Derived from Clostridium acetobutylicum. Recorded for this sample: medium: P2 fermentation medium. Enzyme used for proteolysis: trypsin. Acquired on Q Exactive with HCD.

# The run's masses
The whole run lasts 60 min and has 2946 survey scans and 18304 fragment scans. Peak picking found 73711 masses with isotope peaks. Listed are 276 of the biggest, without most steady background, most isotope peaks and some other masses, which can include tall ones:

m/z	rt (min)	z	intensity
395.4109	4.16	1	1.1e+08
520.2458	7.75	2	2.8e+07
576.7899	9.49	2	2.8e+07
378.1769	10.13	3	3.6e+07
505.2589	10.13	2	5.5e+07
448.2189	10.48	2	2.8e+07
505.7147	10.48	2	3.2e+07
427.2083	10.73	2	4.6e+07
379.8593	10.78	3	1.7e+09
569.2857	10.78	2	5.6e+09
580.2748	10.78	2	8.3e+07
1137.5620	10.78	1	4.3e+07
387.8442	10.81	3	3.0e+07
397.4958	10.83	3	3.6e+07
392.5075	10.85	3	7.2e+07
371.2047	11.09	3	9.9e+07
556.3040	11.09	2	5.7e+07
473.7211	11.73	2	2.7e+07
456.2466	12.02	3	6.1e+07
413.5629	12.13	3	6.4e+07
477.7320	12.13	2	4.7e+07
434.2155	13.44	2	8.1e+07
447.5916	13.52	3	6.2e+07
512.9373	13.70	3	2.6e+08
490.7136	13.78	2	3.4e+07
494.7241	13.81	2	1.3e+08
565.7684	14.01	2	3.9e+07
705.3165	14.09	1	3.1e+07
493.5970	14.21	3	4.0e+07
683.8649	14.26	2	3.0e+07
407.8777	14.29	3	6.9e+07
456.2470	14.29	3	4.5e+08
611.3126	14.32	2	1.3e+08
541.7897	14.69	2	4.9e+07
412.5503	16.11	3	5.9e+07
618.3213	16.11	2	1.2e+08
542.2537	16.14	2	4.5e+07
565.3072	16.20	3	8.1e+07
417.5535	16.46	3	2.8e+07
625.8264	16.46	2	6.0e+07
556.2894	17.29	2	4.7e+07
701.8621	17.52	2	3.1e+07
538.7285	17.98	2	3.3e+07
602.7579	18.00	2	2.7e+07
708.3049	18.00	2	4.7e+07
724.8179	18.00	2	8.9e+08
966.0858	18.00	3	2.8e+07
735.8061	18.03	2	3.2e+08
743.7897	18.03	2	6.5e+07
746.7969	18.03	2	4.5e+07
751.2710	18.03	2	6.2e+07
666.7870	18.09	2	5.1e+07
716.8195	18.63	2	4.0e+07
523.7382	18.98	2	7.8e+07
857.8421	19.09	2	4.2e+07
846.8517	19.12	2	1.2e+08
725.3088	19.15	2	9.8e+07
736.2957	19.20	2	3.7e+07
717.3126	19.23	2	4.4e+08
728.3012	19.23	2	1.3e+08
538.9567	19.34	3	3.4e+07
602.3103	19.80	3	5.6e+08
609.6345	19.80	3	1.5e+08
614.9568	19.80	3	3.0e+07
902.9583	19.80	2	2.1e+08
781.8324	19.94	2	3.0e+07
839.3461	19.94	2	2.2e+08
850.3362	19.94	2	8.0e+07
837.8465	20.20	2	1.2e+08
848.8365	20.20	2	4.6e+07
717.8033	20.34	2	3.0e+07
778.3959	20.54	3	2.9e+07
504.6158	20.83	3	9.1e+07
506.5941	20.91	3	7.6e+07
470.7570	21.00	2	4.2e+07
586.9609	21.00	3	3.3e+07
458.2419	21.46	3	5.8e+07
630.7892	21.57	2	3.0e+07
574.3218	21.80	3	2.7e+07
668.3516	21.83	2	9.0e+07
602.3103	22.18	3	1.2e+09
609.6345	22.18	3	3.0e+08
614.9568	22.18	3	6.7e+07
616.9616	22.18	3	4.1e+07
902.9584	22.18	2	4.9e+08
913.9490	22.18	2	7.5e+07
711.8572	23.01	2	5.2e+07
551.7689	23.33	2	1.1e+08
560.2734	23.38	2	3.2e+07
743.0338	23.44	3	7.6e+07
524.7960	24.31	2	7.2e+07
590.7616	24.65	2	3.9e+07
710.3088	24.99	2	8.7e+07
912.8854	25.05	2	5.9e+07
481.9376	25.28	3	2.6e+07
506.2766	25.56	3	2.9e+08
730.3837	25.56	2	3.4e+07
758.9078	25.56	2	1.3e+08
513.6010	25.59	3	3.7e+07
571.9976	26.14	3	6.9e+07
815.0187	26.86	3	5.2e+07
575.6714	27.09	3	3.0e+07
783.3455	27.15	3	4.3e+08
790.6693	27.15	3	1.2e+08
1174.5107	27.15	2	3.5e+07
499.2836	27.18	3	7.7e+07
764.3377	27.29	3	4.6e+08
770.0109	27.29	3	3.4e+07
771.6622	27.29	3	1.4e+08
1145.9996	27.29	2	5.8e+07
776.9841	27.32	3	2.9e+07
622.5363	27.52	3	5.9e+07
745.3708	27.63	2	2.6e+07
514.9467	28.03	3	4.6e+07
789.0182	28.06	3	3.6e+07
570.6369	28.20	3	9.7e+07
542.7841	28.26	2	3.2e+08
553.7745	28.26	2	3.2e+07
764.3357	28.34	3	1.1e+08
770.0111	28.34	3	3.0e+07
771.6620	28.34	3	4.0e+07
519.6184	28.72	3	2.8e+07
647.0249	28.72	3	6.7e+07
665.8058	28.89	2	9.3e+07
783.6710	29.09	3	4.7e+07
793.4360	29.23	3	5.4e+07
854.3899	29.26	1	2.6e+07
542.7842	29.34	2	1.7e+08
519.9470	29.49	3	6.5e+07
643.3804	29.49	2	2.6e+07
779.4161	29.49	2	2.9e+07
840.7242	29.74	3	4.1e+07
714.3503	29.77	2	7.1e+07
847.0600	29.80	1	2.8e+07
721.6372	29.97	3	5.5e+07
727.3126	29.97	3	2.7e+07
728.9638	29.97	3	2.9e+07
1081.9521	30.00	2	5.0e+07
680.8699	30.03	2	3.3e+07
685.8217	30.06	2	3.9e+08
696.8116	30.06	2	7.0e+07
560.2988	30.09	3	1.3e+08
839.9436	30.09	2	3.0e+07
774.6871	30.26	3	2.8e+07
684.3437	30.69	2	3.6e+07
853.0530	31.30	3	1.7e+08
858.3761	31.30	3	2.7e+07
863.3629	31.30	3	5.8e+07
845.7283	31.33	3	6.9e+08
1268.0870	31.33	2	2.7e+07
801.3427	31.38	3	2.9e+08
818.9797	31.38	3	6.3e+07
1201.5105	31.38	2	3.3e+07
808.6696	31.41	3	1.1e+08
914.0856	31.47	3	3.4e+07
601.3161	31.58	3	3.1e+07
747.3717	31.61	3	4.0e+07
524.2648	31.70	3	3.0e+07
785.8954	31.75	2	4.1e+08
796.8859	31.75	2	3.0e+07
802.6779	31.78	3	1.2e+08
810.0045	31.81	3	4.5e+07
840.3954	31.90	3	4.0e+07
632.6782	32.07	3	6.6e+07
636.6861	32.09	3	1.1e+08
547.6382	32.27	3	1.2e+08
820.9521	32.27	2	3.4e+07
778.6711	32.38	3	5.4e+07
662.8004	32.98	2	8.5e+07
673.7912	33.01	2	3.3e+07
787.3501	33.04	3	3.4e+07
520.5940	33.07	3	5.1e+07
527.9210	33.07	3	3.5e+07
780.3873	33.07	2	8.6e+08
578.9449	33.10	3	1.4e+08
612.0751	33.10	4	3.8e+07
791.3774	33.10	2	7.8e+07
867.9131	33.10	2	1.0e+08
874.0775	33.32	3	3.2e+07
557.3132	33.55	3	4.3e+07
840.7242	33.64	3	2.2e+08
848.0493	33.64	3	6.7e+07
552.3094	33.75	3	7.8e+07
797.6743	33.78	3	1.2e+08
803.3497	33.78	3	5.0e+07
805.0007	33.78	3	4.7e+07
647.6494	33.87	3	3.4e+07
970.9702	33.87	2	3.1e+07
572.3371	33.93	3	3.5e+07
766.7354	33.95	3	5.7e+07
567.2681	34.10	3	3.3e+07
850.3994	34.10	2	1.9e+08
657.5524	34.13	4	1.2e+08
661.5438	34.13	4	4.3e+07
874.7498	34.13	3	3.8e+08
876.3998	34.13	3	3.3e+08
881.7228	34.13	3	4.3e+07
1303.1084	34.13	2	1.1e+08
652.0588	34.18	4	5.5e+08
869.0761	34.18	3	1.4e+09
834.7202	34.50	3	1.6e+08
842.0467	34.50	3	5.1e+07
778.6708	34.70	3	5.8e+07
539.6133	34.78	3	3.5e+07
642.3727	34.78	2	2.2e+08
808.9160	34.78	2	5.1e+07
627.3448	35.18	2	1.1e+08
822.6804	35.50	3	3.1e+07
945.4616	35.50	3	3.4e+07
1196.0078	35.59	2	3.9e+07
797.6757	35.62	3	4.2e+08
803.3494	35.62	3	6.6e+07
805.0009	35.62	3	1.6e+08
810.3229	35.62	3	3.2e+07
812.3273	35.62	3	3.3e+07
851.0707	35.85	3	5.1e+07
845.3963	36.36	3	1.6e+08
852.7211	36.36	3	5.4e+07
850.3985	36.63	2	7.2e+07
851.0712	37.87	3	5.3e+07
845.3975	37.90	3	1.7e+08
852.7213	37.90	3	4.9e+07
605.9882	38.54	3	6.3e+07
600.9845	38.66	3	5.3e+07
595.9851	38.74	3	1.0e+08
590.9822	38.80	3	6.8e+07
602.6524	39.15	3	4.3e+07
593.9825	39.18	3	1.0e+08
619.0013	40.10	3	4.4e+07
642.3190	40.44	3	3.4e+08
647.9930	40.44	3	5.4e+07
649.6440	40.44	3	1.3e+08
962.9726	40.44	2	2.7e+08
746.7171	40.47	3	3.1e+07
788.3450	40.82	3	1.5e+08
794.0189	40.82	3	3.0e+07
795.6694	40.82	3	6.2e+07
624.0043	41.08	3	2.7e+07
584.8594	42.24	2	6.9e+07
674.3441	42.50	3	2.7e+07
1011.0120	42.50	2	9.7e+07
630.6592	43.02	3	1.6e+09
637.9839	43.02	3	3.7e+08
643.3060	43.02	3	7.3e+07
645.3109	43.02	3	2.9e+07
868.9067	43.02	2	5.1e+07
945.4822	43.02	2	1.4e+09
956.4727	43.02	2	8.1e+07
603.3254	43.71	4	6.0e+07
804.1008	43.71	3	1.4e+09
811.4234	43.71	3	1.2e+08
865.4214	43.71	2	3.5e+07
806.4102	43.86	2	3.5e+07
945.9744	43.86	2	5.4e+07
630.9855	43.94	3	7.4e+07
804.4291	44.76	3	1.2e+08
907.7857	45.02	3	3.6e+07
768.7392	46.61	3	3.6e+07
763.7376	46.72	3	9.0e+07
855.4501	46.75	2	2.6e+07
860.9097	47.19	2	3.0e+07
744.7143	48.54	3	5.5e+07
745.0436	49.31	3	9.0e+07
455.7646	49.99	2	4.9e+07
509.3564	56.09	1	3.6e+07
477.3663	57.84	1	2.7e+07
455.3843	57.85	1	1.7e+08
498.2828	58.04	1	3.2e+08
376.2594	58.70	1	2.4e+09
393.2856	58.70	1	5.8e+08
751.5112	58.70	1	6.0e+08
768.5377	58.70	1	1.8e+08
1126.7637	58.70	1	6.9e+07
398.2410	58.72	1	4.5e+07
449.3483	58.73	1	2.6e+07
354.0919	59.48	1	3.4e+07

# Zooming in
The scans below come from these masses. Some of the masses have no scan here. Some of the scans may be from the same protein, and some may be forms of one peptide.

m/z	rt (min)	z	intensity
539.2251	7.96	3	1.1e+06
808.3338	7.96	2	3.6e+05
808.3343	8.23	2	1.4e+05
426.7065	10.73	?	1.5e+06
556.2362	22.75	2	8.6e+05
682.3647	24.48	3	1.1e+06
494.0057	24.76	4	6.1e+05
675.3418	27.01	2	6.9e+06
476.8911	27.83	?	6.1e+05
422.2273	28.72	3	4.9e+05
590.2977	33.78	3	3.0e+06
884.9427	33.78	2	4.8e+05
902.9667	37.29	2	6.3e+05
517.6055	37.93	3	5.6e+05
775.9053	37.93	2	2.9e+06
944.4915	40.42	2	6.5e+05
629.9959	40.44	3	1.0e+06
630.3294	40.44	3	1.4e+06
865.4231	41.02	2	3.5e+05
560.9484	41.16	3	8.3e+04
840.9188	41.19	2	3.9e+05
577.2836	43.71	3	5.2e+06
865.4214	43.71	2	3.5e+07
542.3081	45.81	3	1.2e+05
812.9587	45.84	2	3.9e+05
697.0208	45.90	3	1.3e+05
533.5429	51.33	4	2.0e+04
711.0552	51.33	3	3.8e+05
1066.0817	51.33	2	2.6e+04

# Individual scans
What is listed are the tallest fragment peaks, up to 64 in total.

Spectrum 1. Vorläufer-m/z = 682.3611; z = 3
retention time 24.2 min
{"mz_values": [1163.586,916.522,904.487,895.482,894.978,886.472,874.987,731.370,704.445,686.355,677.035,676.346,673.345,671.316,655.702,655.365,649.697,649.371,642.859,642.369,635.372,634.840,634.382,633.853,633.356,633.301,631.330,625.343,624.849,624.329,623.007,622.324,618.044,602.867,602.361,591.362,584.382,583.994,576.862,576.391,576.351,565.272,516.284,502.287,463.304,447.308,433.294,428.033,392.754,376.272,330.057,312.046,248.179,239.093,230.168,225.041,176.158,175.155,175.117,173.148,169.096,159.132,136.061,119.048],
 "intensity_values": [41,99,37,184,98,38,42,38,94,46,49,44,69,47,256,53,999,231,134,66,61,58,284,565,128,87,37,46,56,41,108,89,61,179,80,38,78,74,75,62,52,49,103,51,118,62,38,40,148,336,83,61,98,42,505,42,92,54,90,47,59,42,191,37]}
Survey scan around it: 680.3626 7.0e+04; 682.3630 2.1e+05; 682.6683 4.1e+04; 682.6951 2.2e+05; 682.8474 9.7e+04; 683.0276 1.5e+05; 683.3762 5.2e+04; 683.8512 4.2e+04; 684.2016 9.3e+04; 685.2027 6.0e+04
Peaks accounted for:
ion	m/z
precursor-H3PO4³⁺	649.697
intact tag	230.168
y1	376.272
b4-H3PO4²⁺	392.754
y2	463.304
b6-H3PO4²⁺	516.284
y6	916.522
y4	704.445
b8-H3PO4²⁺	622.324
y3	576.391
b6²⁺	565.272
b8²⁺	671.316
b9-H3PO4²⁺	686.355
precursor-H2O³⁺	676.346
y8	1163.586
Sequence: (tmt)-GK(tmt)GT(ph)SC(cam)PDQLSK(tmt)
Match probability: 0.98
Protein: ribonucleoside-diphosphate reductase (CA_C2387, Q97GI0)

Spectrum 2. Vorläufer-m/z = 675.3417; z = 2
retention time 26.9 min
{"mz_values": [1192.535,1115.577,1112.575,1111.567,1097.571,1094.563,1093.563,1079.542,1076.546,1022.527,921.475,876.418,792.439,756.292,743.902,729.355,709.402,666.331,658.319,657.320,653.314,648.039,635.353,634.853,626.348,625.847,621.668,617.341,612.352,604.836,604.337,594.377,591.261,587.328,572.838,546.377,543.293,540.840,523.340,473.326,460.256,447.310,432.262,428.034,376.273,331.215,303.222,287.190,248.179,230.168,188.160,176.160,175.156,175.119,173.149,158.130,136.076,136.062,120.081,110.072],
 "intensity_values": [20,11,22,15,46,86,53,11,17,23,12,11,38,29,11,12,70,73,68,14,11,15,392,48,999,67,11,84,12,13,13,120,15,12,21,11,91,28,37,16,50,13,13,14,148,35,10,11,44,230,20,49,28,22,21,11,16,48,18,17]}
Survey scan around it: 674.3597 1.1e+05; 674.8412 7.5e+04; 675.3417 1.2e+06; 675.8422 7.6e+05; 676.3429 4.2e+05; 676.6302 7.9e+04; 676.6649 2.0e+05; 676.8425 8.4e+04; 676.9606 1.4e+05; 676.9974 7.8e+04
Peaks accounted for:
ion	m/z
precursor-H3PO4²⁺	626.348
intact tag	230.168
y1	376.273
y3	594.377
b3-H3PO4	543.293
precursor-H2O²⁺	666.331
y4	709.402
b4-H3PO4	658.319
b2	460.256
y5-H3PO4	792.439
y2	523.340
b1	331.215
b4	756.292
F immonium	120.081
a2	432.262
y6-H3PO4	921.475
b5-H3PO4	729.355
b6-H3PO4	876.418
a1	303.222
Sequence: (tmt)-TET(ph)DAFK(tmt)
Match probability: 0.99
Protein: Uncharacterized protein, YceG B.subtilis homolog (CA_C2993, Q97EW3)

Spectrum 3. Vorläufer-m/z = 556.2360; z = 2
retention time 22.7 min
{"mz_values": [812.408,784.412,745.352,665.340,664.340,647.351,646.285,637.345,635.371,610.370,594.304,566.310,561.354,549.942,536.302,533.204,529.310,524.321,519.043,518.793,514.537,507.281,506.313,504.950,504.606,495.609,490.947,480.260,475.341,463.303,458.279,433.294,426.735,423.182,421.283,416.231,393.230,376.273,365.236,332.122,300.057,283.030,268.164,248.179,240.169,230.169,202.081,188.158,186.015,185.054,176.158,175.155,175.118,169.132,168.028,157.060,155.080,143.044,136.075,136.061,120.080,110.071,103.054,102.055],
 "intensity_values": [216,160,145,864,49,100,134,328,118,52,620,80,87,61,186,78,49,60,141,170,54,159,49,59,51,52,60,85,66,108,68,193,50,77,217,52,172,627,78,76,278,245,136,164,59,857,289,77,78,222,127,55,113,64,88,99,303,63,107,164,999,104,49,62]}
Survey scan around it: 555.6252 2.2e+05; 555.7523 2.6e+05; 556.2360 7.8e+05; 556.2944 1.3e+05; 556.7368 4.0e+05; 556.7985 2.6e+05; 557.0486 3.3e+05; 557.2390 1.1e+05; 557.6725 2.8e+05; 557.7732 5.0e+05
Peaks accounted for:
ion	m/z
F immonium	120.080
b4	665.340
intact tag	230.169
b3	594.304
a4	637.345
y2-H3PO4	202.081
y2	300.057
y2-NH3	283.030
b5	812.408
b1	393.230
a5	784.412
Y immonium	136.075
b2	480.260
a3	566.310
a1	365.236
y1	186.015
Sequence: (tmt)-YSNAFNS(ph)
Match probability: 0.99
Protein: Nicotinate phosphoribosyltransferase (CA_C1002, Q97KB7)

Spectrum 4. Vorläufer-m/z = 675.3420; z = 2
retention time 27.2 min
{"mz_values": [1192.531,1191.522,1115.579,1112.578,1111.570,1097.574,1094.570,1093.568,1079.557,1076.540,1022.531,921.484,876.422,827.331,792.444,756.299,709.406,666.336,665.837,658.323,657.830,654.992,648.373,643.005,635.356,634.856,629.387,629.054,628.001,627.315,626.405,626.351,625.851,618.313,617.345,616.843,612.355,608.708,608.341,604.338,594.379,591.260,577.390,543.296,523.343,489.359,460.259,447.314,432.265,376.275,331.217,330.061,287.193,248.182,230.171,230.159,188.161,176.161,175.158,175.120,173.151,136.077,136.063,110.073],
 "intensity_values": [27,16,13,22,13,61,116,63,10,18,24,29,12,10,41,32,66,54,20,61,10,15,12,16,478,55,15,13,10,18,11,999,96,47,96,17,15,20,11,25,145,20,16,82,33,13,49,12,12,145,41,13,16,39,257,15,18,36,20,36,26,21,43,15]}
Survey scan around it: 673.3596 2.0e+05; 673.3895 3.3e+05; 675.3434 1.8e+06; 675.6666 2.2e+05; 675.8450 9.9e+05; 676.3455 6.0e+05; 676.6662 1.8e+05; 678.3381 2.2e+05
Same precursor as scan 2 and at about the same time. The peaks in common include that scan's b1, b2, b4, y1, y2, y3 and y4.
Peaks accounted for:
ion	m/z
precursor-H3PO4²⁺	626.351
intact tag	230.171
y1	376.275
y3	594.379
b3-H3PO4	543.296
y4	709.406
b4-H3PO4	658.323
precursor-H2O²⁺	666.336
b2	460.259
b1	331.217
y5-H3PO4	792.444
y2	523.343
b4	756.299
y6-H3PO4	921.484
b6-H3PO4	876.422
a2	432.265
b5	827.331
Sequence: (tmt)-TET(ph)DAFK(tmt)
Match probability: 0.99
Protein: Uncharacterized protein, YceG B.subtilis homolog (CA_C2993, Q97EW3)

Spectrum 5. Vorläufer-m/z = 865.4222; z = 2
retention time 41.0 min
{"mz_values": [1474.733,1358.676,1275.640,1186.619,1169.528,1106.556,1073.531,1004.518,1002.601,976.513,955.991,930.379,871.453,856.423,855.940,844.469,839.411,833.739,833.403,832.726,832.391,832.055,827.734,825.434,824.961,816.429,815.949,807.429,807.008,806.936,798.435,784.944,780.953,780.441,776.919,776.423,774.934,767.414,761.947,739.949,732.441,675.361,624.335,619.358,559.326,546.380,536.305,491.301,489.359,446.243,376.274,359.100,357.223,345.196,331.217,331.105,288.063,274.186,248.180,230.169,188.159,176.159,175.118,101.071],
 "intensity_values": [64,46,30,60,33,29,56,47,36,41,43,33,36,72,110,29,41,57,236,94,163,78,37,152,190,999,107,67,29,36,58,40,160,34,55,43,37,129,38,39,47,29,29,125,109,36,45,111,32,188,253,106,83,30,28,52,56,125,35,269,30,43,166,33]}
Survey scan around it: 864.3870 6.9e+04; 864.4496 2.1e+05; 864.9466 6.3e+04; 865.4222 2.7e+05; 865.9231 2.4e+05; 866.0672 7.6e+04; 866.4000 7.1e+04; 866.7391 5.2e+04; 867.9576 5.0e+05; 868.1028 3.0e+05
Peaks accounted for:
ion	m/z
precursor-H3PO4²⁺	816.429
intact tag	230.169
b2	446.243
y1	175.118
y2	274.186
b3	559.326
y3-H3PO4	357.223
y11-H3PO4	1186.619
y10-H3PO4	1073.531
b7	1004.518
b11-H3PO4	1358.676
b10	1275.640
b1	331.217
Sequence: (tmt)-TDLPSFNVGDT(ph)VR
Match probability: 0.99
Protein: Large ribosomal subunit protein bL19 (rplS, Q97I93)

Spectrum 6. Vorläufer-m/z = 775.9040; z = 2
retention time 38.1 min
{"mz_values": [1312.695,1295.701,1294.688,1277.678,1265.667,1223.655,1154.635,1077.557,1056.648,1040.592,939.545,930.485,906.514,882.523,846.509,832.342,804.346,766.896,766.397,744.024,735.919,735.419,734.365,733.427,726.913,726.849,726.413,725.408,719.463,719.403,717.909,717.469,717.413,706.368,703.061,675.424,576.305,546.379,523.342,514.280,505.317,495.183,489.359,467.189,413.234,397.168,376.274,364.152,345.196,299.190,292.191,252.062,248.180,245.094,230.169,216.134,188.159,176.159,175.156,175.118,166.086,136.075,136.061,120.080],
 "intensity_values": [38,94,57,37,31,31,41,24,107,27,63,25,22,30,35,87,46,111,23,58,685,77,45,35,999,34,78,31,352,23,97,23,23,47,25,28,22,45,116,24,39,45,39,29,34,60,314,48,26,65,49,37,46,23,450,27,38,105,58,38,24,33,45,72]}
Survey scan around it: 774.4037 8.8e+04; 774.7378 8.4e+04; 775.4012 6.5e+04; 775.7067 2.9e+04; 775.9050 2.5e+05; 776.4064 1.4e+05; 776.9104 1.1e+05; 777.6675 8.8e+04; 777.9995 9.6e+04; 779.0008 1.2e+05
Peaks accounted for:
ion	m/z
precursor-H3PO4²⁺	726.913
intact tag	230.169
y4	719.463
y1	376.274
y2	523.342
precursor-H2O²⁺	766.896
b5	832.342
F immonium	120.080
y6	939.545
b1	397.168
a5	804.346
b5-H3PO4	734.365
y8	1154.635
b2-H3PO4	413.234
Y immonium	136.075
y5	882.523
y7	1040.592
b7-H3PO4	930.485
b8-H3PO4	1077.557
b3-H3PO4	514.280
Sequence: (tmt)-S(ph)NTGYPVFK(tmt)
Match probability: 0.99
Protein: 4-hydroxy-tetrahydrodipicolinate reductase (dapB, Q97GI8)

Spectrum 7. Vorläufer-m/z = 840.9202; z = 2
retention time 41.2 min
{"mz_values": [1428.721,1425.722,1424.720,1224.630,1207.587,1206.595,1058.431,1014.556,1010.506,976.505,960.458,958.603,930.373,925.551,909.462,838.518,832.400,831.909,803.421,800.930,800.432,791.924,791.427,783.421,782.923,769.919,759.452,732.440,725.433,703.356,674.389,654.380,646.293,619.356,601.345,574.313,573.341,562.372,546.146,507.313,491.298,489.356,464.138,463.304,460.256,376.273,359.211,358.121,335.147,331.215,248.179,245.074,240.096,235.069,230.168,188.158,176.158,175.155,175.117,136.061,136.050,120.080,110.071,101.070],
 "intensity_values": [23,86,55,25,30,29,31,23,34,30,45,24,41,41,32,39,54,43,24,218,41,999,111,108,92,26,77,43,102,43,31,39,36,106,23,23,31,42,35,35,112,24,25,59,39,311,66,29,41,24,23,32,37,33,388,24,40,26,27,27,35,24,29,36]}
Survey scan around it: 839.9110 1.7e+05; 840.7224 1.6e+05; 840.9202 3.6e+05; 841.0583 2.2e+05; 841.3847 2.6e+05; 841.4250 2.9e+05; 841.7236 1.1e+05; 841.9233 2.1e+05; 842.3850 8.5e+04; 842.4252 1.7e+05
Peaks accounted for:
ion	m/z
precursor-H3PO4²⁺	791.924
intact tag	230.168
y1	376.273
y4	783.421
b1	359.211
precursor-NH3²⁺	832.400
precursor-H2O²⁺	831.909
b6-H3PO4	800.432
b2	460.256
y3	654.380
y2	507.313
y7-H3PO4	1010.506
y6-H3PO4	909.462
b4	674.389
b3	573.341
b9-H3PO4	1207.587
y9-H3PO4	1224.630
F immonium	120.080
a1	331.215
Sequence: (tmt)-ETLTGS(ph)EFMK(tmt)
Match probability: 0.95
Protein: ATP-dependent zinc metalloprotease FtsH (ftsH, Q97LF9)

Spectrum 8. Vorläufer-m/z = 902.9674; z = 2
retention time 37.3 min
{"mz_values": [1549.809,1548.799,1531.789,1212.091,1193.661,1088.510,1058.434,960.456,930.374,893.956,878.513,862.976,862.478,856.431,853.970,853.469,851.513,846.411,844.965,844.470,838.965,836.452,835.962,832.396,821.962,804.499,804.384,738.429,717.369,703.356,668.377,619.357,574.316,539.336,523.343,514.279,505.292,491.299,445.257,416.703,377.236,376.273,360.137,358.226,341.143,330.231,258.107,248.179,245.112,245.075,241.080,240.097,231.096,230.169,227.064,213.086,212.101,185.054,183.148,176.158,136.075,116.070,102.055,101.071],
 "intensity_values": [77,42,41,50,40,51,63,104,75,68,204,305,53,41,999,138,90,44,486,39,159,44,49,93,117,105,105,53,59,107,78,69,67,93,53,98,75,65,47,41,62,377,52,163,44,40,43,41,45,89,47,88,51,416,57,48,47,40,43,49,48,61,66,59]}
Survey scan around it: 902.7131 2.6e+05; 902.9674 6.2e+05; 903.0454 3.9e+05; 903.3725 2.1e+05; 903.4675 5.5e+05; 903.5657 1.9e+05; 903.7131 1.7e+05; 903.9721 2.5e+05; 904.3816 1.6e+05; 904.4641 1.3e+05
Peaks accounted for:
ion	m/z
precursor-H3PO4²⁺	853.970
intact tag	230.169
y1	376.273
b1	358.226
b3-H3PO4	514.279
y5	851.513
precursor-H2O²⁺	893.956
Q immonium	101.071
y2	523.343
y4	738.429
b2	445.257
b6-H3PO4	856.431
y8	1193.661
a1	330.231
Sequence: (tmt)-QSS(ph)LNDINTFK(tmt)
Match probability: 0.98
Protein: Uncharacterized protein (CA_C2666, Q97FR1)

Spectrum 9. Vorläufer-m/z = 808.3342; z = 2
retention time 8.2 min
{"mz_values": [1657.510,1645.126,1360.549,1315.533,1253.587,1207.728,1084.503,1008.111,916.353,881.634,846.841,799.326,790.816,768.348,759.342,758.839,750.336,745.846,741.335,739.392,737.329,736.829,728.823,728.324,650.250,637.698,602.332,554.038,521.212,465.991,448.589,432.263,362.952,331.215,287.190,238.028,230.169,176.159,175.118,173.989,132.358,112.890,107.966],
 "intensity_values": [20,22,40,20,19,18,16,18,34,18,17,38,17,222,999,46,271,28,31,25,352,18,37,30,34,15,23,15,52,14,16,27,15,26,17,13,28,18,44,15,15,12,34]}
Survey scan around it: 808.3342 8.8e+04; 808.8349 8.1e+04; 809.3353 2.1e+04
Peaks accounted for:
ion	m/z
precursor-H3PO4²⁺	759.342
y4	521.212
y1	175.118
precursor-H2O²⁺	799.326
y7	916.353
y5	650.250
intact tag	230.169
b2	432.263
b1	331.215
b5-H3PO4	739.392
b4-H3PO4	602.332
Sequence: (tmt)-TTTS(ph)HEEGC(cam)ER
Match probability: 0.55
Other candidates: (tmt)-TTT(ph)SHEEGC(cam)ER (0.40)
Protein: Small subunit of NADPH-dependent glutamate synthase (gltB, Q97IG7)

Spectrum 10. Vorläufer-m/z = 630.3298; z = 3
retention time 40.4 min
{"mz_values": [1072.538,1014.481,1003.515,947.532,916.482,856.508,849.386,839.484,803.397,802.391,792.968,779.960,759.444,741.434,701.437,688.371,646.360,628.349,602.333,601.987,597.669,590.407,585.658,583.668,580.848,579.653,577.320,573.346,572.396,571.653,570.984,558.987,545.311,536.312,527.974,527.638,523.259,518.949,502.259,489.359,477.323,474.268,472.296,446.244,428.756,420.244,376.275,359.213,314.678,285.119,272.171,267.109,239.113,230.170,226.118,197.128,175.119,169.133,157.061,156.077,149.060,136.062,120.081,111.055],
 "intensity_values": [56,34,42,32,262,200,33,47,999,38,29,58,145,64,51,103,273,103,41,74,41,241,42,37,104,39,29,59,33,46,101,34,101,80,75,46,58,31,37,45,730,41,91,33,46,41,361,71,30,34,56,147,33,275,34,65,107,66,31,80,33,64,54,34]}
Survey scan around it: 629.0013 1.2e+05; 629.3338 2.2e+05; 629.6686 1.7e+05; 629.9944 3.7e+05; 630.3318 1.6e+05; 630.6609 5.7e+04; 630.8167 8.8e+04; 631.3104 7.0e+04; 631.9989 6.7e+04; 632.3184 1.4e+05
Peaks accounted for:
ion	m/z
b5	803.397
y2	477.323
y1	376.275
intact tag	230.170
b6	916.482
y3	590.407
b4	688.371
b2	472.296
b1	359.213
b3	573.346
b8-H3PO4	1072.538
y4-NH3	701.437
b7	1003.515
y3-H2O	572.396
Sequence: (tmt)-ELTDDISS(ph)QLTK(tmt) as its M+1 isotope
Match probability: 0.95
Protein: ATP synthase subunit alpha (atpA, Q9Z689)

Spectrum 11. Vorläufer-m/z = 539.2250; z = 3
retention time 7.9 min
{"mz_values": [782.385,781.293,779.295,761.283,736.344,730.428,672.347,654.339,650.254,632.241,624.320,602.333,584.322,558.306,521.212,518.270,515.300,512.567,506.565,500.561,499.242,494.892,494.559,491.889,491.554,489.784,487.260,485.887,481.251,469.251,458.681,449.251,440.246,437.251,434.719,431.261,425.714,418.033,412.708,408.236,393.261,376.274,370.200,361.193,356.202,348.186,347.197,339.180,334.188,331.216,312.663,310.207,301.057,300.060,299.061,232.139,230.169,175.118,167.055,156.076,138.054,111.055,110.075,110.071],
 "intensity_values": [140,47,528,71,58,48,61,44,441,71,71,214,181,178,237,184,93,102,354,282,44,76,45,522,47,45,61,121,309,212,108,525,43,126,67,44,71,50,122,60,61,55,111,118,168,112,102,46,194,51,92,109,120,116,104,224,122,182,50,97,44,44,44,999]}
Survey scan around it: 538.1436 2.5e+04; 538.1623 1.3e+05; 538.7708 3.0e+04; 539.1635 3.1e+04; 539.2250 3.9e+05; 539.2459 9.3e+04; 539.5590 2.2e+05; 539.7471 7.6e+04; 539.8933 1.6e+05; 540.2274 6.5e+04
Peaks accounted for:
ion	m/z
H immonium	110.071
y6	779.295
y5	650.254
precursor-H3PO4³⁺	506.565
y4	521.212
b4-H3PO4	602.333
y1	175.118
intact tag	230.169
b5-H3PO4²⁺	370.200
y7²⁺	458.681
b3-H3PO4	515.300
y5-H2O	632.241
y6-H2O	761.283
b6-H3PO4²⁺	434.719
b1	331.216
b7-H3PO4²⁺	499.242
Sequence: (tmt)-TT(ph)TSHEEGC(cam)ER
Match probability: 0.40
Other candidates: (tmt)-TTT(ph)SHEEGC(cam)ER (0.40); (tmt)-TTTS(ph)HEEGC(cam)ER (0.15)
Protein: Small subunit of NADPH-dependent glutamate synthase (gltB, Q97IG7)

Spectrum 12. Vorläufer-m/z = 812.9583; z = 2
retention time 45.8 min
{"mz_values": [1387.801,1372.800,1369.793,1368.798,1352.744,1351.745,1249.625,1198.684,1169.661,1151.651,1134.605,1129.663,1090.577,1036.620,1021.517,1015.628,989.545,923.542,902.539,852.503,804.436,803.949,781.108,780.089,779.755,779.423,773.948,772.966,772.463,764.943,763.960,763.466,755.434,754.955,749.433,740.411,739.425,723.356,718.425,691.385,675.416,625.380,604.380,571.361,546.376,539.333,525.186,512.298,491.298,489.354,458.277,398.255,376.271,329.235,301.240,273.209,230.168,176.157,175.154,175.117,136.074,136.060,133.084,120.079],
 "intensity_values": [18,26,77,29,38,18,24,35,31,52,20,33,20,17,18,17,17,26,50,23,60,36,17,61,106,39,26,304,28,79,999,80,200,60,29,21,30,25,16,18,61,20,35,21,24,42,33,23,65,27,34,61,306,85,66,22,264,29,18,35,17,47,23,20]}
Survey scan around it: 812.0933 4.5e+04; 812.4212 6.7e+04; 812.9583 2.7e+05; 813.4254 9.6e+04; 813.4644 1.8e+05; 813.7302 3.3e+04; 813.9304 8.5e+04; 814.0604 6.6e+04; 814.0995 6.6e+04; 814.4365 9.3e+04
Peaks accounted for:
ion	m/z
precursor-H3PO4²⁺	763.960
y1	376.271
intact tag	230.168
b1	329.235
a1	301.240
y2	491.298
b2-H3PO4	398.255
y4	675.416
precursor-NH3²⁺	804.436
b9-H3PO4	1151.651
y6	902.539
precursor-H2O²⁺	803.949
y3	604.380
y9-H3PO4	1198.684
y8	1129.663
b5-H3PO4	739.425
b7-H3PO4	923.542
b4	723.356
b9	1249.625
b3-H3PO4	512.298
b6-H3PO4	852.503
b8	1134.605
b4-H3PO4	625.380
b7	1021.517
y7	1015.628
b8-H3PO4	1036.620
Sequence: (tmt)-VS(ph)NINLAIDK(tmt)
Match probability: 0.99
Protein: rRNA methylase, YACO B.subtilis ortholog (CA_C3154, Q97EF9)

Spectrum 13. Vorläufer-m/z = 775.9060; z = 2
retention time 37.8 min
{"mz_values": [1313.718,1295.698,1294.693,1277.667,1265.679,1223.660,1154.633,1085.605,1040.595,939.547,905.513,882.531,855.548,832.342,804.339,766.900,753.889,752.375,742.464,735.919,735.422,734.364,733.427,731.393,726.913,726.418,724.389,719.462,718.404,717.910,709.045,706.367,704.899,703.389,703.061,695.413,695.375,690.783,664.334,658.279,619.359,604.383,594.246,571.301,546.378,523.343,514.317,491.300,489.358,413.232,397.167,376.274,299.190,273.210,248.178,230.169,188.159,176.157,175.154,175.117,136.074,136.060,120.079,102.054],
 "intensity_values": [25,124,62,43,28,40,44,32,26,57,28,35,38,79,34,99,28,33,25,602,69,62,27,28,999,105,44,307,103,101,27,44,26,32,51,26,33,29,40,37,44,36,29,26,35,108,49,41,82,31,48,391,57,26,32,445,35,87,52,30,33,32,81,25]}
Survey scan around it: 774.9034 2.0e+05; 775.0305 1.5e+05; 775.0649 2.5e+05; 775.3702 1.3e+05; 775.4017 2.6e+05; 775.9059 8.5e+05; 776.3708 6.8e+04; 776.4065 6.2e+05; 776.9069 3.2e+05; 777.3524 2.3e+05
Same precursor as scan 6 and at about the same time. Shared peaks include scan 6's b5, y1, y2, y4, y5, y6, y7 and y8.
Peaks accounted for:
ion	m/z
precursor-H3PO4²⁺	726.913
intact tag	230.169
y1	376.274
y4	719.462
y2	523.343
precursor-H2O²⁺	766.900
F immonium	120.079
b5	832.342
b5-H3PO4	734.364
y6	939.547
b1	397.167
y8	1154.633
y5	882.531
Y immonium	136.074
b2-H3PO4	413.232
b3-H2O	594.246
y7	1040.595
b4-H3PO4	571.301
Sequence: (tmt)-S(ph)NTGYPVFK(tmt)
Match probability: 0.99
Protein: 4-hydroxy-tetrahydrodipicolinate reductase (dapB, Q97GI8)

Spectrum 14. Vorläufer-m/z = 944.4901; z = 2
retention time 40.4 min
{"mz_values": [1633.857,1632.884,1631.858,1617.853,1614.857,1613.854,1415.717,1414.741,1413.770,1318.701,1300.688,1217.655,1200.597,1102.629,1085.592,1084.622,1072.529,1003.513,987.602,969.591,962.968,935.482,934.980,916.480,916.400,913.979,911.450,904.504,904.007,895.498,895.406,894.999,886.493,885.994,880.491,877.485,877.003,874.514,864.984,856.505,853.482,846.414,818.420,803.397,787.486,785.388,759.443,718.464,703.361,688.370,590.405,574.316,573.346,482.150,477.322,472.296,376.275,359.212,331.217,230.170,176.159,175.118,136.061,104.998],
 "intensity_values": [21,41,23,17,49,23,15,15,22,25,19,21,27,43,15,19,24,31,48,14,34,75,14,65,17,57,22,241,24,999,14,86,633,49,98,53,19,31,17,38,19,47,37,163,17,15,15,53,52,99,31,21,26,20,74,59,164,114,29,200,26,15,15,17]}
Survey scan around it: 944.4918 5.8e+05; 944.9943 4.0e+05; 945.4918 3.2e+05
Peaks accounted for:
ion	m/z
precursor-H3PO4²⁺	895.498
intact tag	230.170
y1	376.275
b5	803.397
b1	359.212
b4	688.370
precursor-H2O²⁺	935.482
y2	477.322
b6	916.480
b2	472.296
y4	718.464
y7-H3PO4	987.602
y8-H3PO4	1102.629
b7	1003.513
y6-H3PO4	874.514
y3	590.405
a1	331.217
y8	1200.597
b3	573.346
y10-H3PO4	1318.701
b8-H3PO4	1072.529
y9-H3PO4	1217.655
y5-H3PO4	787.486
b5-H2O	785.388
Sequence: (tmt)-ELTDDISS(ph)QLTK(tmt)
Match probability: 0.98
Protein: ATP synthase subunit alpha (atpA, Q9Z689)

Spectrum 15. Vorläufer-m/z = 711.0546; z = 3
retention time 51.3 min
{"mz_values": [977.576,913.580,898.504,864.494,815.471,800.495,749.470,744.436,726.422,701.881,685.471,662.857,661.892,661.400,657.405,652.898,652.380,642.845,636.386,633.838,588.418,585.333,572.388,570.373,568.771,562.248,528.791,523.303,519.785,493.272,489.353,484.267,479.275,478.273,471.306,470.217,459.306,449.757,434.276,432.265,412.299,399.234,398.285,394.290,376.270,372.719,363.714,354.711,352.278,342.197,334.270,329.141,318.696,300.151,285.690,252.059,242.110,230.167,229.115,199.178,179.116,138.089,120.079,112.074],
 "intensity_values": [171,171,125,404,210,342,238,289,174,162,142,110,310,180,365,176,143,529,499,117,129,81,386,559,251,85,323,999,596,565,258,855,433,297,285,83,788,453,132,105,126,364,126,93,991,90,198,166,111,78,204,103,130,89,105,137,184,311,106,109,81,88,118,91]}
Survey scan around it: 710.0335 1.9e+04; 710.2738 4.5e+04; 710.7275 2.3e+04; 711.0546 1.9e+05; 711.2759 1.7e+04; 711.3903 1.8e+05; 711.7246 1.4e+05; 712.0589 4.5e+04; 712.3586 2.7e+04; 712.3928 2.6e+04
Peaks accounted for:
ion	m/z
y2	523.303
y1	376.270
y2-CH4SO	459.306
b4	570.373
y3	636.386
y5	864.494
y3-CH4SO	572.388
b5	657.405
y5-CH4SO	800.495
intact tag	230.167
b6	744.436
b3	471.306
y4	749.470
b7	815.471
b6-H2O	726.422
y6-CH4SO	913.580
y6	977.576
y4-CH4SO	685.471
y3²⁺	318.696
b8-H3PO4	898.504
internal-ALD	300.151
internal-LDL	342.197
Sequence: (tmt)-AVAVSSAT(ph)SALDLIM(ox)K(tmt)
Match probability: 0.90
Other candidates: (tmt)-AVAVSSATS(ph)ALDLIM(ox)K(tmt) (0.05)
Protein: Spore coat polysaccharide biosynthesis protein, Pyridoxal-dependent enzyme (CA_C2260, Q97GV5)

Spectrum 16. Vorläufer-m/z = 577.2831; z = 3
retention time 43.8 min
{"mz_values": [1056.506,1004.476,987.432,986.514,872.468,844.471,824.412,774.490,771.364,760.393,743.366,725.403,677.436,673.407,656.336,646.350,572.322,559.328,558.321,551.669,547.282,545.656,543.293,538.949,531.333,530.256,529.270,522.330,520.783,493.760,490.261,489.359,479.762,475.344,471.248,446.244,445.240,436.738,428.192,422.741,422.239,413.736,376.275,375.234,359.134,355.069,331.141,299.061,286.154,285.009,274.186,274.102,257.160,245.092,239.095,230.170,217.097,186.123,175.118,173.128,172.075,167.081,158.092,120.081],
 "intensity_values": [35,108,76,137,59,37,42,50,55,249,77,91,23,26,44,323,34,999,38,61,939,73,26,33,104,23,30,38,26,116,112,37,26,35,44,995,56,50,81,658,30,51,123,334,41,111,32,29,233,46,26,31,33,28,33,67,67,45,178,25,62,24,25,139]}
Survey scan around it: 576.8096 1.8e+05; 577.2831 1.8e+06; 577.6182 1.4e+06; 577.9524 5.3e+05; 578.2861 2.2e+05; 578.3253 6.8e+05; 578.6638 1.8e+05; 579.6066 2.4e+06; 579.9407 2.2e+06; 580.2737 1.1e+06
The same neutral mass as scan 5, in a different charge state, but 3 min later. A modification may sit on another residue here, which would move the fragments between the two sites. The peaks in common include that scan's b2, b3, y1 and y2.
Peaks accounted for:
ion	m/z
b3	559.328
b2	446.244
y5	547.282
y3	375.234
y6	646.350
y7	760.393
y1	175.118
F immonium	120.081
b7-H3PO4	986.514
y4	490.261
a3	531.333
b5-H3PO4	725.403
y7-NH3	743.366
intact tag	230.170
b6-H3PO4	872.468
y2-NH3	257.160
internal-GDT	274.102
y5-H2O	529.270
y2	274.186
y1-NH3	158.092
y5-NH3	530.256
Sequence: (tmt)-TDLPS(ph)FNVGDTVR
Match probability: 0.99
Protein: Large ribosomal subunit protein bL19 (rplS, Q97I93)

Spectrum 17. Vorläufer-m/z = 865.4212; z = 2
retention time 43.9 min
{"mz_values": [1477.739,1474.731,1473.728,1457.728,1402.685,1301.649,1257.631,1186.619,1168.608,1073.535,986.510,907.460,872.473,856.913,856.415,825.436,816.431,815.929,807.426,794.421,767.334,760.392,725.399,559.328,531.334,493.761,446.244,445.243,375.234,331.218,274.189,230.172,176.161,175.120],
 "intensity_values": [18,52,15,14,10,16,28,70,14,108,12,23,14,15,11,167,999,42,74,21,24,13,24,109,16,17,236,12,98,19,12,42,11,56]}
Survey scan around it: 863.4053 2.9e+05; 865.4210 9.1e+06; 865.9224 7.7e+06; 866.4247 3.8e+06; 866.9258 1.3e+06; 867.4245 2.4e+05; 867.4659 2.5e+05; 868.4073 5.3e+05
Same neutral mass as scan 16, in a different charge state and at about the same time. Recurring here: that scan's b2, b3, y1, y2, y3 and y7.
Peaks accounted for:
ion	m/z
precursor-H3PO4²⁺	816.431
b2	446.244
b3	559.328
y10-H3PO4	1073.535
y3	375.234
y11-H3PO4	1186.619
y1	175.120
intact tag	230.172
b10-H3PO4	1257.631
b5-H3PO4	725.399
y8	907.460
b1	331.218
y12-H3PO4	1301.649
a3	531.334
precursor-NH3²⁺	856.913
b6-H3PO4	872.473
y7	760.392
y2	274.189
b7-H3PO4	986.510
precursor-H2O²⁺	856.415
Sequence: (tmt)-TDLPS(ph)FNVGDTVR
Match probability: 0.99
Protein: Large ribosomal subunit protein bL19 (rplS, Q97I93)

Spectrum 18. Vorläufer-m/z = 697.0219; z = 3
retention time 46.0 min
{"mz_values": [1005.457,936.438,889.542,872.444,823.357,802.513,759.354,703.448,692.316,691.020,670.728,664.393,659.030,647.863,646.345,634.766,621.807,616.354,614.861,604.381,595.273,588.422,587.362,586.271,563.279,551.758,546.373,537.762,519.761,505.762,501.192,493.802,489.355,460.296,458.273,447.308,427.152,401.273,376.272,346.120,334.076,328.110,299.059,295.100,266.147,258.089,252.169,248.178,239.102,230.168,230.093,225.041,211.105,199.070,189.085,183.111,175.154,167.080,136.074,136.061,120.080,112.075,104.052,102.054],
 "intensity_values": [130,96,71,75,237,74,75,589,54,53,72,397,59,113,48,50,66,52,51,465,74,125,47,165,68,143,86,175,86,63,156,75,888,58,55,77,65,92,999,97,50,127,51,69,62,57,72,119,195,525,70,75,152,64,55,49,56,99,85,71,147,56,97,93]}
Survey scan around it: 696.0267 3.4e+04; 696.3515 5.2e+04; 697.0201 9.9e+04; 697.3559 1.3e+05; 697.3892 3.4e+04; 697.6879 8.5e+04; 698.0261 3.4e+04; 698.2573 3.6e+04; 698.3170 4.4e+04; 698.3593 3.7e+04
Peaks accounted for:
ion	m/z
y1	376.272
y2	489.355
y4	703.448
intact tag	230.168
y3	604.381
b5	823.357
b7-H3PO4	1005.457
M immonium	104.052
b6	936.438
b5-CH4SO	759.354
b6-CH4SO	872.444
y7²⁺	493.802
y5	802.513
y6	889.542
b4	692.316
Sequence: (tmt)-M(ox)NNSMIS(ph)PSVVDLK(tmt)
Match probability: 0.95
Protein: DNA-directed RNA polymerase subunit omega (rpoZ, Q97IC9)

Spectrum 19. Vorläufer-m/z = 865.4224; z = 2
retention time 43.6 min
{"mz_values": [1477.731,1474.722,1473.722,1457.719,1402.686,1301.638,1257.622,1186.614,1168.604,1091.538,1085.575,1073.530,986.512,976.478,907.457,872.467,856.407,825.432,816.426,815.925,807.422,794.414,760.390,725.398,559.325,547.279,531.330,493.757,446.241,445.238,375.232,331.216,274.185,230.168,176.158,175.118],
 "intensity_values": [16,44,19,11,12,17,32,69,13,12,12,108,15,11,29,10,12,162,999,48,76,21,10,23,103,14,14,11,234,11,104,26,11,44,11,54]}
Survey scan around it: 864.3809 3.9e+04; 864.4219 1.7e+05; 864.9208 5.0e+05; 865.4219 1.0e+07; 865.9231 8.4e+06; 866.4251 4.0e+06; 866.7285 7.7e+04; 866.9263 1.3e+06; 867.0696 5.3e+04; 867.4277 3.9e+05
Same precursor as scan 5, but 3 min later. A modification may sit on another residue here, which would move the fragments between the two sites. Recurring here: that scan's b1, b2, b3, y1 and y2.
Peaks accounted for:
ion	m/z
precursor-H3PO4²⁺	816.426
b2	446.241
y10-H3PO4	1073.530
y3	375.232
b3	559.325
y11-H3PO4	1186.614
y1	175.118
intact tag	230.168
b10-H3PO4	1257.622
y8	907.457
b1	331.216
b5-H3PO4	725.398
y12-H3PO4	1301.638
b7-H3PO4	986.512
y5	547.279
a3	531.330
precursor-H2O²⁺	856.407
b8-H3PO4	1085.575
y9-H3PO4	976.478
y2	274.185
y7	760.390
b6-H3PO4	872.467
Sequence: (tmt)-TDLPS(ph)FNVGDTVR
Match probability: 0.99
Protein: Large ribosomal subunit protein bL19 (rplS, Q97I93)

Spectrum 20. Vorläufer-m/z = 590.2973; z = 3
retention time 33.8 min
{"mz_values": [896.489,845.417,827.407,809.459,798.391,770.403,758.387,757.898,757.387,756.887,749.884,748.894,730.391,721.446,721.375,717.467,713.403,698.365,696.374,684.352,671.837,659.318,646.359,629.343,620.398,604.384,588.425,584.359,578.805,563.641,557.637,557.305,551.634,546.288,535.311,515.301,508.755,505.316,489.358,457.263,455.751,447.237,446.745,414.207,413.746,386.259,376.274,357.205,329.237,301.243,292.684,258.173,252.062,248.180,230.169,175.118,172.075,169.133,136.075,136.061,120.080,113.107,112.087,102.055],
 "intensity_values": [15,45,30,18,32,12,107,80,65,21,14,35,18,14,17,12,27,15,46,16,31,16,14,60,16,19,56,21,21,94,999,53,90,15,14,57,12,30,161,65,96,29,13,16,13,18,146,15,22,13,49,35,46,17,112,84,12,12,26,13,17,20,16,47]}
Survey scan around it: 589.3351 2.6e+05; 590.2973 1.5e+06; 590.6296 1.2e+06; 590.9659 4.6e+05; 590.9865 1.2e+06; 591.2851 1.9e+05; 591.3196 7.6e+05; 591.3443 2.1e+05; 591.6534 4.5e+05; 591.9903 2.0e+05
Peaks accounted for:
ion	m/z
precursor-H3PO4³⁺	557.637
intact tag	230.169
b5	758.387
y1	175.118
y8-H3PO4²⁺	457.263
b4	629.343
b3	515.301
y5-H3PO4²⁺	292.684
E immonium	102.055
b6	845.417
b12-H3PO4²⁺	748.894
y4²⁺	258.173
y12-H3PO4²⁺	671.837
b6-H2O	827.407
y6-H3PO4	713.403
b1	329.237
y5-H3PO4	584.359
y10-H3PO4²⁺	578.805
b2	386.259
a5	730.391
R-NH3 immonium	112.087
y6-H3PO4²⁺	357.205
y7-H3PO4²⁺	413.746
a1	301.243
Sequence: (tmt)-VGENESLES(ph)ALRR
Match probability: 0.99
Protein: Small ribosomal subunit protein bS21 (rpsU, Q97JJ2)

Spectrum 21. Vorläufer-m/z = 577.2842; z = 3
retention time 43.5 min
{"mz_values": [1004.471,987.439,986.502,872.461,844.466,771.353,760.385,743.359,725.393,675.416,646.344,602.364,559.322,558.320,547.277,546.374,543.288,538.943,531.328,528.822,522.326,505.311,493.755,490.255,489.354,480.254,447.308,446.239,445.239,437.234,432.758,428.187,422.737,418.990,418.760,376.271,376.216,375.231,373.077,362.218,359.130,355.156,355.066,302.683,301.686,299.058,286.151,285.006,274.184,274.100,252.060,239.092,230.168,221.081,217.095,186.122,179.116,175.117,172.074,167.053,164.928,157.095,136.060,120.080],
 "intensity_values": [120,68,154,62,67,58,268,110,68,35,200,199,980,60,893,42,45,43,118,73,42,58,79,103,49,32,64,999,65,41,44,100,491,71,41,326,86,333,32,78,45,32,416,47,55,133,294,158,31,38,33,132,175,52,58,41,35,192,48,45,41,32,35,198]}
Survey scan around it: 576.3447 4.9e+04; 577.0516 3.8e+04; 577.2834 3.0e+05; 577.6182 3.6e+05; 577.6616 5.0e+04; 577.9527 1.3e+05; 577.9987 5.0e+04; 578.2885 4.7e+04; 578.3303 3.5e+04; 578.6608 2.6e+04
Same neutral mass as scan 19, in a different charge state and at about the same time. Recurring here: that scan's b2, b3, y1, y2, y3, y5 and y7.
Peaks accounted for:
ion	m/z
b2	446.239
b3	559.322
y5	547.277
y3	375.231
y7	760.385
y6	646.344
F immonium	120.080
y1	175.117
intact tag	230.168
b7-H3PO4	986.502
a3	531.328
y7-NH3	743.359
y4	490.255
b5-H3PO4	725.393
b6-H3PO4	872.461
internal-GDT	274.100
y3-H2O²⁺	179.116
internal-VG	157.095
y2	274.184
Sequence: (tmt)-TDLPS(ph)FNVGDTVR
Match probability: 0.99
Protein: Large ribosomal subunit protein bL19 (rplS, Q97I93)

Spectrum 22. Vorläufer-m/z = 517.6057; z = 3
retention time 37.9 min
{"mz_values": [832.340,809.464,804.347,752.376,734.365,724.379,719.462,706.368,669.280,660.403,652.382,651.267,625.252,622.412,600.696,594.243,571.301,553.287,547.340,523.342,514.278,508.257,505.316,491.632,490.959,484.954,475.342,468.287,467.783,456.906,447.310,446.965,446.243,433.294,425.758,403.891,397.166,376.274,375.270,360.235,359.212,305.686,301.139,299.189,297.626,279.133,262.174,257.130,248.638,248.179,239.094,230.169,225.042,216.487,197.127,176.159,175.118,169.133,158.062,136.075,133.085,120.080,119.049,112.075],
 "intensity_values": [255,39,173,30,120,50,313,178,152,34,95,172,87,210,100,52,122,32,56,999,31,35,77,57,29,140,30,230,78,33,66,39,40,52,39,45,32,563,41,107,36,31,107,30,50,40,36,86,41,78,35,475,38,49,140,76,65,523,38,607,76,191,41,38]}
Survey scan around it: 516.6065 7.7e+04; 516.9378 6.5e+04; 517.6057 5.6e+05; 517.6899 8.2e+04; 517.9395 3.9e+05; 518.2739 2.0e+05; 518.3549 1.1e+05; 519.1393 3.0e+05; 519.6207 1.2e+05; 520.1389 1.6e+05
The same neutral mass as scan 6, at another charge and at about the same time. The peaks in common include scan 6's b1, b5, y1, y2 and y4.
Peaks accounted for:
ion	m/z
y2	523.342
Y immonium	136.075
y1	376.274
internal-PV-CO	169.133
intact tag	230.169
y4	719.462
b5	832.340
y3	622.412
F immonium	120.080
a5	804.347
b4-H2O	651.267
b4	669.280
internal-PV	197.127
b4-H3PO4	571.301
b5-H3PO4	734.365
y4²⁺	360.235
b3-H2O	594.243
y2²⁺	262.174
b1	397.166
b3-H3PO4	514.278
Sequence: (tmt)-S(ph)NTGYPVFK(tmt)
Match probability: 0.99
Protein: 4-hydroxy-tetrahydrodipicolinate reductase (dapB, Q97GI8)

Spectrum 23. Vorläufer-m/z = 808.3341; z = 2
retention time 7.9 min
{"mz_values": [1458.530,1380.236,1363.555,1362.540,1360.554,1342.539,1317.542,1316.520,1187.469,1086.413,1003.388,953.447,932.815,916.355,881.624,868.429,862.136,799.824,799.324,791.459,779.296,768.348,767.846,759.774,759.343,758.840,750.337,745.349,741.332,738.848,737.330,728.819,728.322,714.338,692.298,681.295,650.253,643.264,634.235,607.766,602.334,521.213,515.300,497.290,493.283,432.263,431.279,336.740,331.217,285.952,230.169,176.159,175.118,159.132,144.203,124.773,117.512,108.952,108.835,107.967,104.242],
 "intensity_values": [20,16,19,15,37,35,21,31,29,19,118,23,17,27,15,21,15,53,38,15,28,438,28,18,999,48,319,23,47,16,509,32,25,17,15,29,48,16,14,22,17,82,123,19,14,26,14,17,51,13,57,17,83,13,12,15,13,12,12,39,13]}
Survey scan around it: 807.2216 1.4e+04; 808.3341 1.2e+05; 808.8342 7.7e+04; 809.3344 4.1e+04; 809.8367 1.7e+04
Peaks accounted for:
ion	m/z
precursor-H3PO4²⁺	759.343
b3-H3PO4	515.300
y8	1003.388
y1	175.118
y4	521.213
intact tag	230.169
precursor-NH3²⁺	799.824
b1	331.217
y5	650.253
precursor-H2O²⁺	799.324
y10-H3PO4	1187.469
y6	779.296
y7	916.355
b2	432.263
b9-H3PO4²⁺	607.766
b6-H3PO4	868.429
y9-H3PO4	1086.413
b4-H3PO4	602.334
Sequence: (tmt)-TTT(ph)SHEEGC(cam)ER
Match probability: 0.95
Protein: Small subunit of NADPH-dependent glutamate synthase (gltB, Q97IG7)

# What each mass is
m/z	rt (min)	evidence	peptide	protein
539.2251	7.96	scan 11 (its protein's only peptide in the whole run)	(tmt)-TT(ph)TSHEEGC(cam)ER (site uncertain)	gltB (rests on one peptide)
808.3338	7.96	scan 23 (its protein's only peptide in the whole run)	(tmt)-TTT(ph)SHEEGC(cam)ER	gltB (rests on one peptide)
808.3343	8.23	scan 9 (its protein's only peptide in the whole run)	(tmt)-TTTS(ph)HEEGC(cam)ER (site uncertain)	gltB (rests on one peptide)
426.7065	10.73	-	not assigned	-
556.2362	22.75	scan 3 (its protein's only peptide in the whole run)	(tmt)-YSNAFNS(ph)	Nicotinate phosphoribosyltransferase (Q97KB7) (rests on one peptide)
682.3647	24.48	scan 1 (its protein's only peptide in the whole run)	(tmt)-GK(tmt)GT(ph)SC(cam)PDQLSK(tmt)	ribonucleoside-diphosphate reductase (Q97GI0) (rests on one peptide)
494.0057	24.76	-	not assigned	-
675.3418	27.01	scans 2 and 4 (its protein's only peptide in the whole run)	(tmt)-TET(ph)DAFK(tmt)	Uncharacterized protein, YceG B.subtilis homolog (Q97EW3) (rests on one peptide)
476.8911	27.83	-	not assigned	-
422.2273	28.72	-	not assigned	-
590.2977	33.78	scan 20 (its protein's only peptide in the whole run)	(tmt)-VGENESLES(ph)ALRR	rpsU (rests on one peptide)
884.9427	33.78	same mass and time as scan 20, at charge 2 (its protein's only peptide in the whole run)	(tmt)-VGENESLES(ph)ALRR	rpsU (rests on one peptide)
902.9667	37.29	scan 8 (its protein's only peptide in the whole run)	(tmt)-QSS(ph)LNDINTFK(tmt)	Uncharacterized protein (Q97FR1) (rests on one peptide)
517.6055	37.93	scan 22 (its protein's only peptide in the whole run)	(tmt)-S(ph)NTGYPVFK(tmt)	dapB (rests on one peptide)
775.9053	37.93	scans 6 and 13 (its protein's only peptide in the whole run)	(tmt)-S(ph)NTGYPVFK(tmt)	dapB (rests on one peptide)
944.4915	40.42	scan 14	(tmt)-ELTDDISS(ph)QLTK(tmt)	atpA
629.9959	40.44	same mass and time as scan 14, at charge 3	(tmt)-ELTDDISS(ph)QLTK(tmt)	atpA
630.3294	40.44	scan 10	(tmt)-ELTDDISS(ph)QLTK(tmt) as its M+1 isotope	atpA
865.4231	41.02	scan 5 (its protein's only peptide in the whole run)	(tmt)-TDLPSFNVGDT(ph)VR	rplS (rests on one peptide)
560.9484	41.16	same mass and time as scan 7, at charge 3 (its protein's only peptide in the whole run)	(tmt)-ETLTGS(ph)EFMK(tmt)	ftsH (rests on one peptide)
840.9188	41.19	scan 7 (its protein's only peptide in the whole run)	(tmt)-ETLTGS(ph)EFMK(tmt)	ftsH (rests on one peptide)
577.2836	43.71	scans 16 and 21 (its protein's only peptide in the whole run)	(tmt)-TDLPS(ph)FNVGDTVR	rplS (rests on one peptide)
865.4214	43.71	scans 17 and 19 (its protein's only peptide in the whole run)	(tmt)-TDLPS(ph)FNVGDTVR	rplS (rests on one peptide)
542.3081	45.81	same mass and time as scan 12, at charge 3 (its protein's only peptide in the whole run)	(tmt)-VS(ph)NINLAIDK(tmt)	rRNA methylase, YACO B.subtilis ortholog (Q97EF9) (rests on one peptide)
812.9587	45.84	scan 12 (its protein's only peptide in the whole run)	(tmt)-VS(ph)NINLAIDK(tmt)	rRNA methylase, YACO B.subtilis ortholog (Q97EF9) (rests on one peptide)
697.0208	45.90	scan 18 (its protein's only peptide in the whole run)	(tmt)-M(ox)NNSMIS(ph)PSVVDLK(tmt)	rpoZ (rests on one peptide)
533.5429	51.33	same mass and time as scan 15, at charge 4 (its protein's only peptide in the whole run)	(tmt)-AVAVSSAT(ph)SALDLIM(ox)K(tmt) (site uncertain)	Spore coat polysaccharide biosynthesis protein, Pyridoxal-dependent enzyme (Q97GV5) (rests on one peptide)
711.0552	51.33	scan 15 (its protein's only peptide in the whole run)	(tmt)-AVAVSSAT(ph)SALDLIM(ox)K(tmt) (site uncertain)	Spore coat polysaccharide biosynthesis protein, Pyridoxal-dependent enzyme (Q97GV5) (rests on one peptide)
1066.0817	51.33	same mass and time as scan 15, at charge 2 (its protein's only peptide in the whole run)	(tmt)-AVAVSSAT(ph)SALDLIM(ox)K(tmt) (site uncertain)	Spore coat polysaccharide biosynthesis protein, Pyridoxal-dependent enzyme (Q97GV5) (rests on one peptide)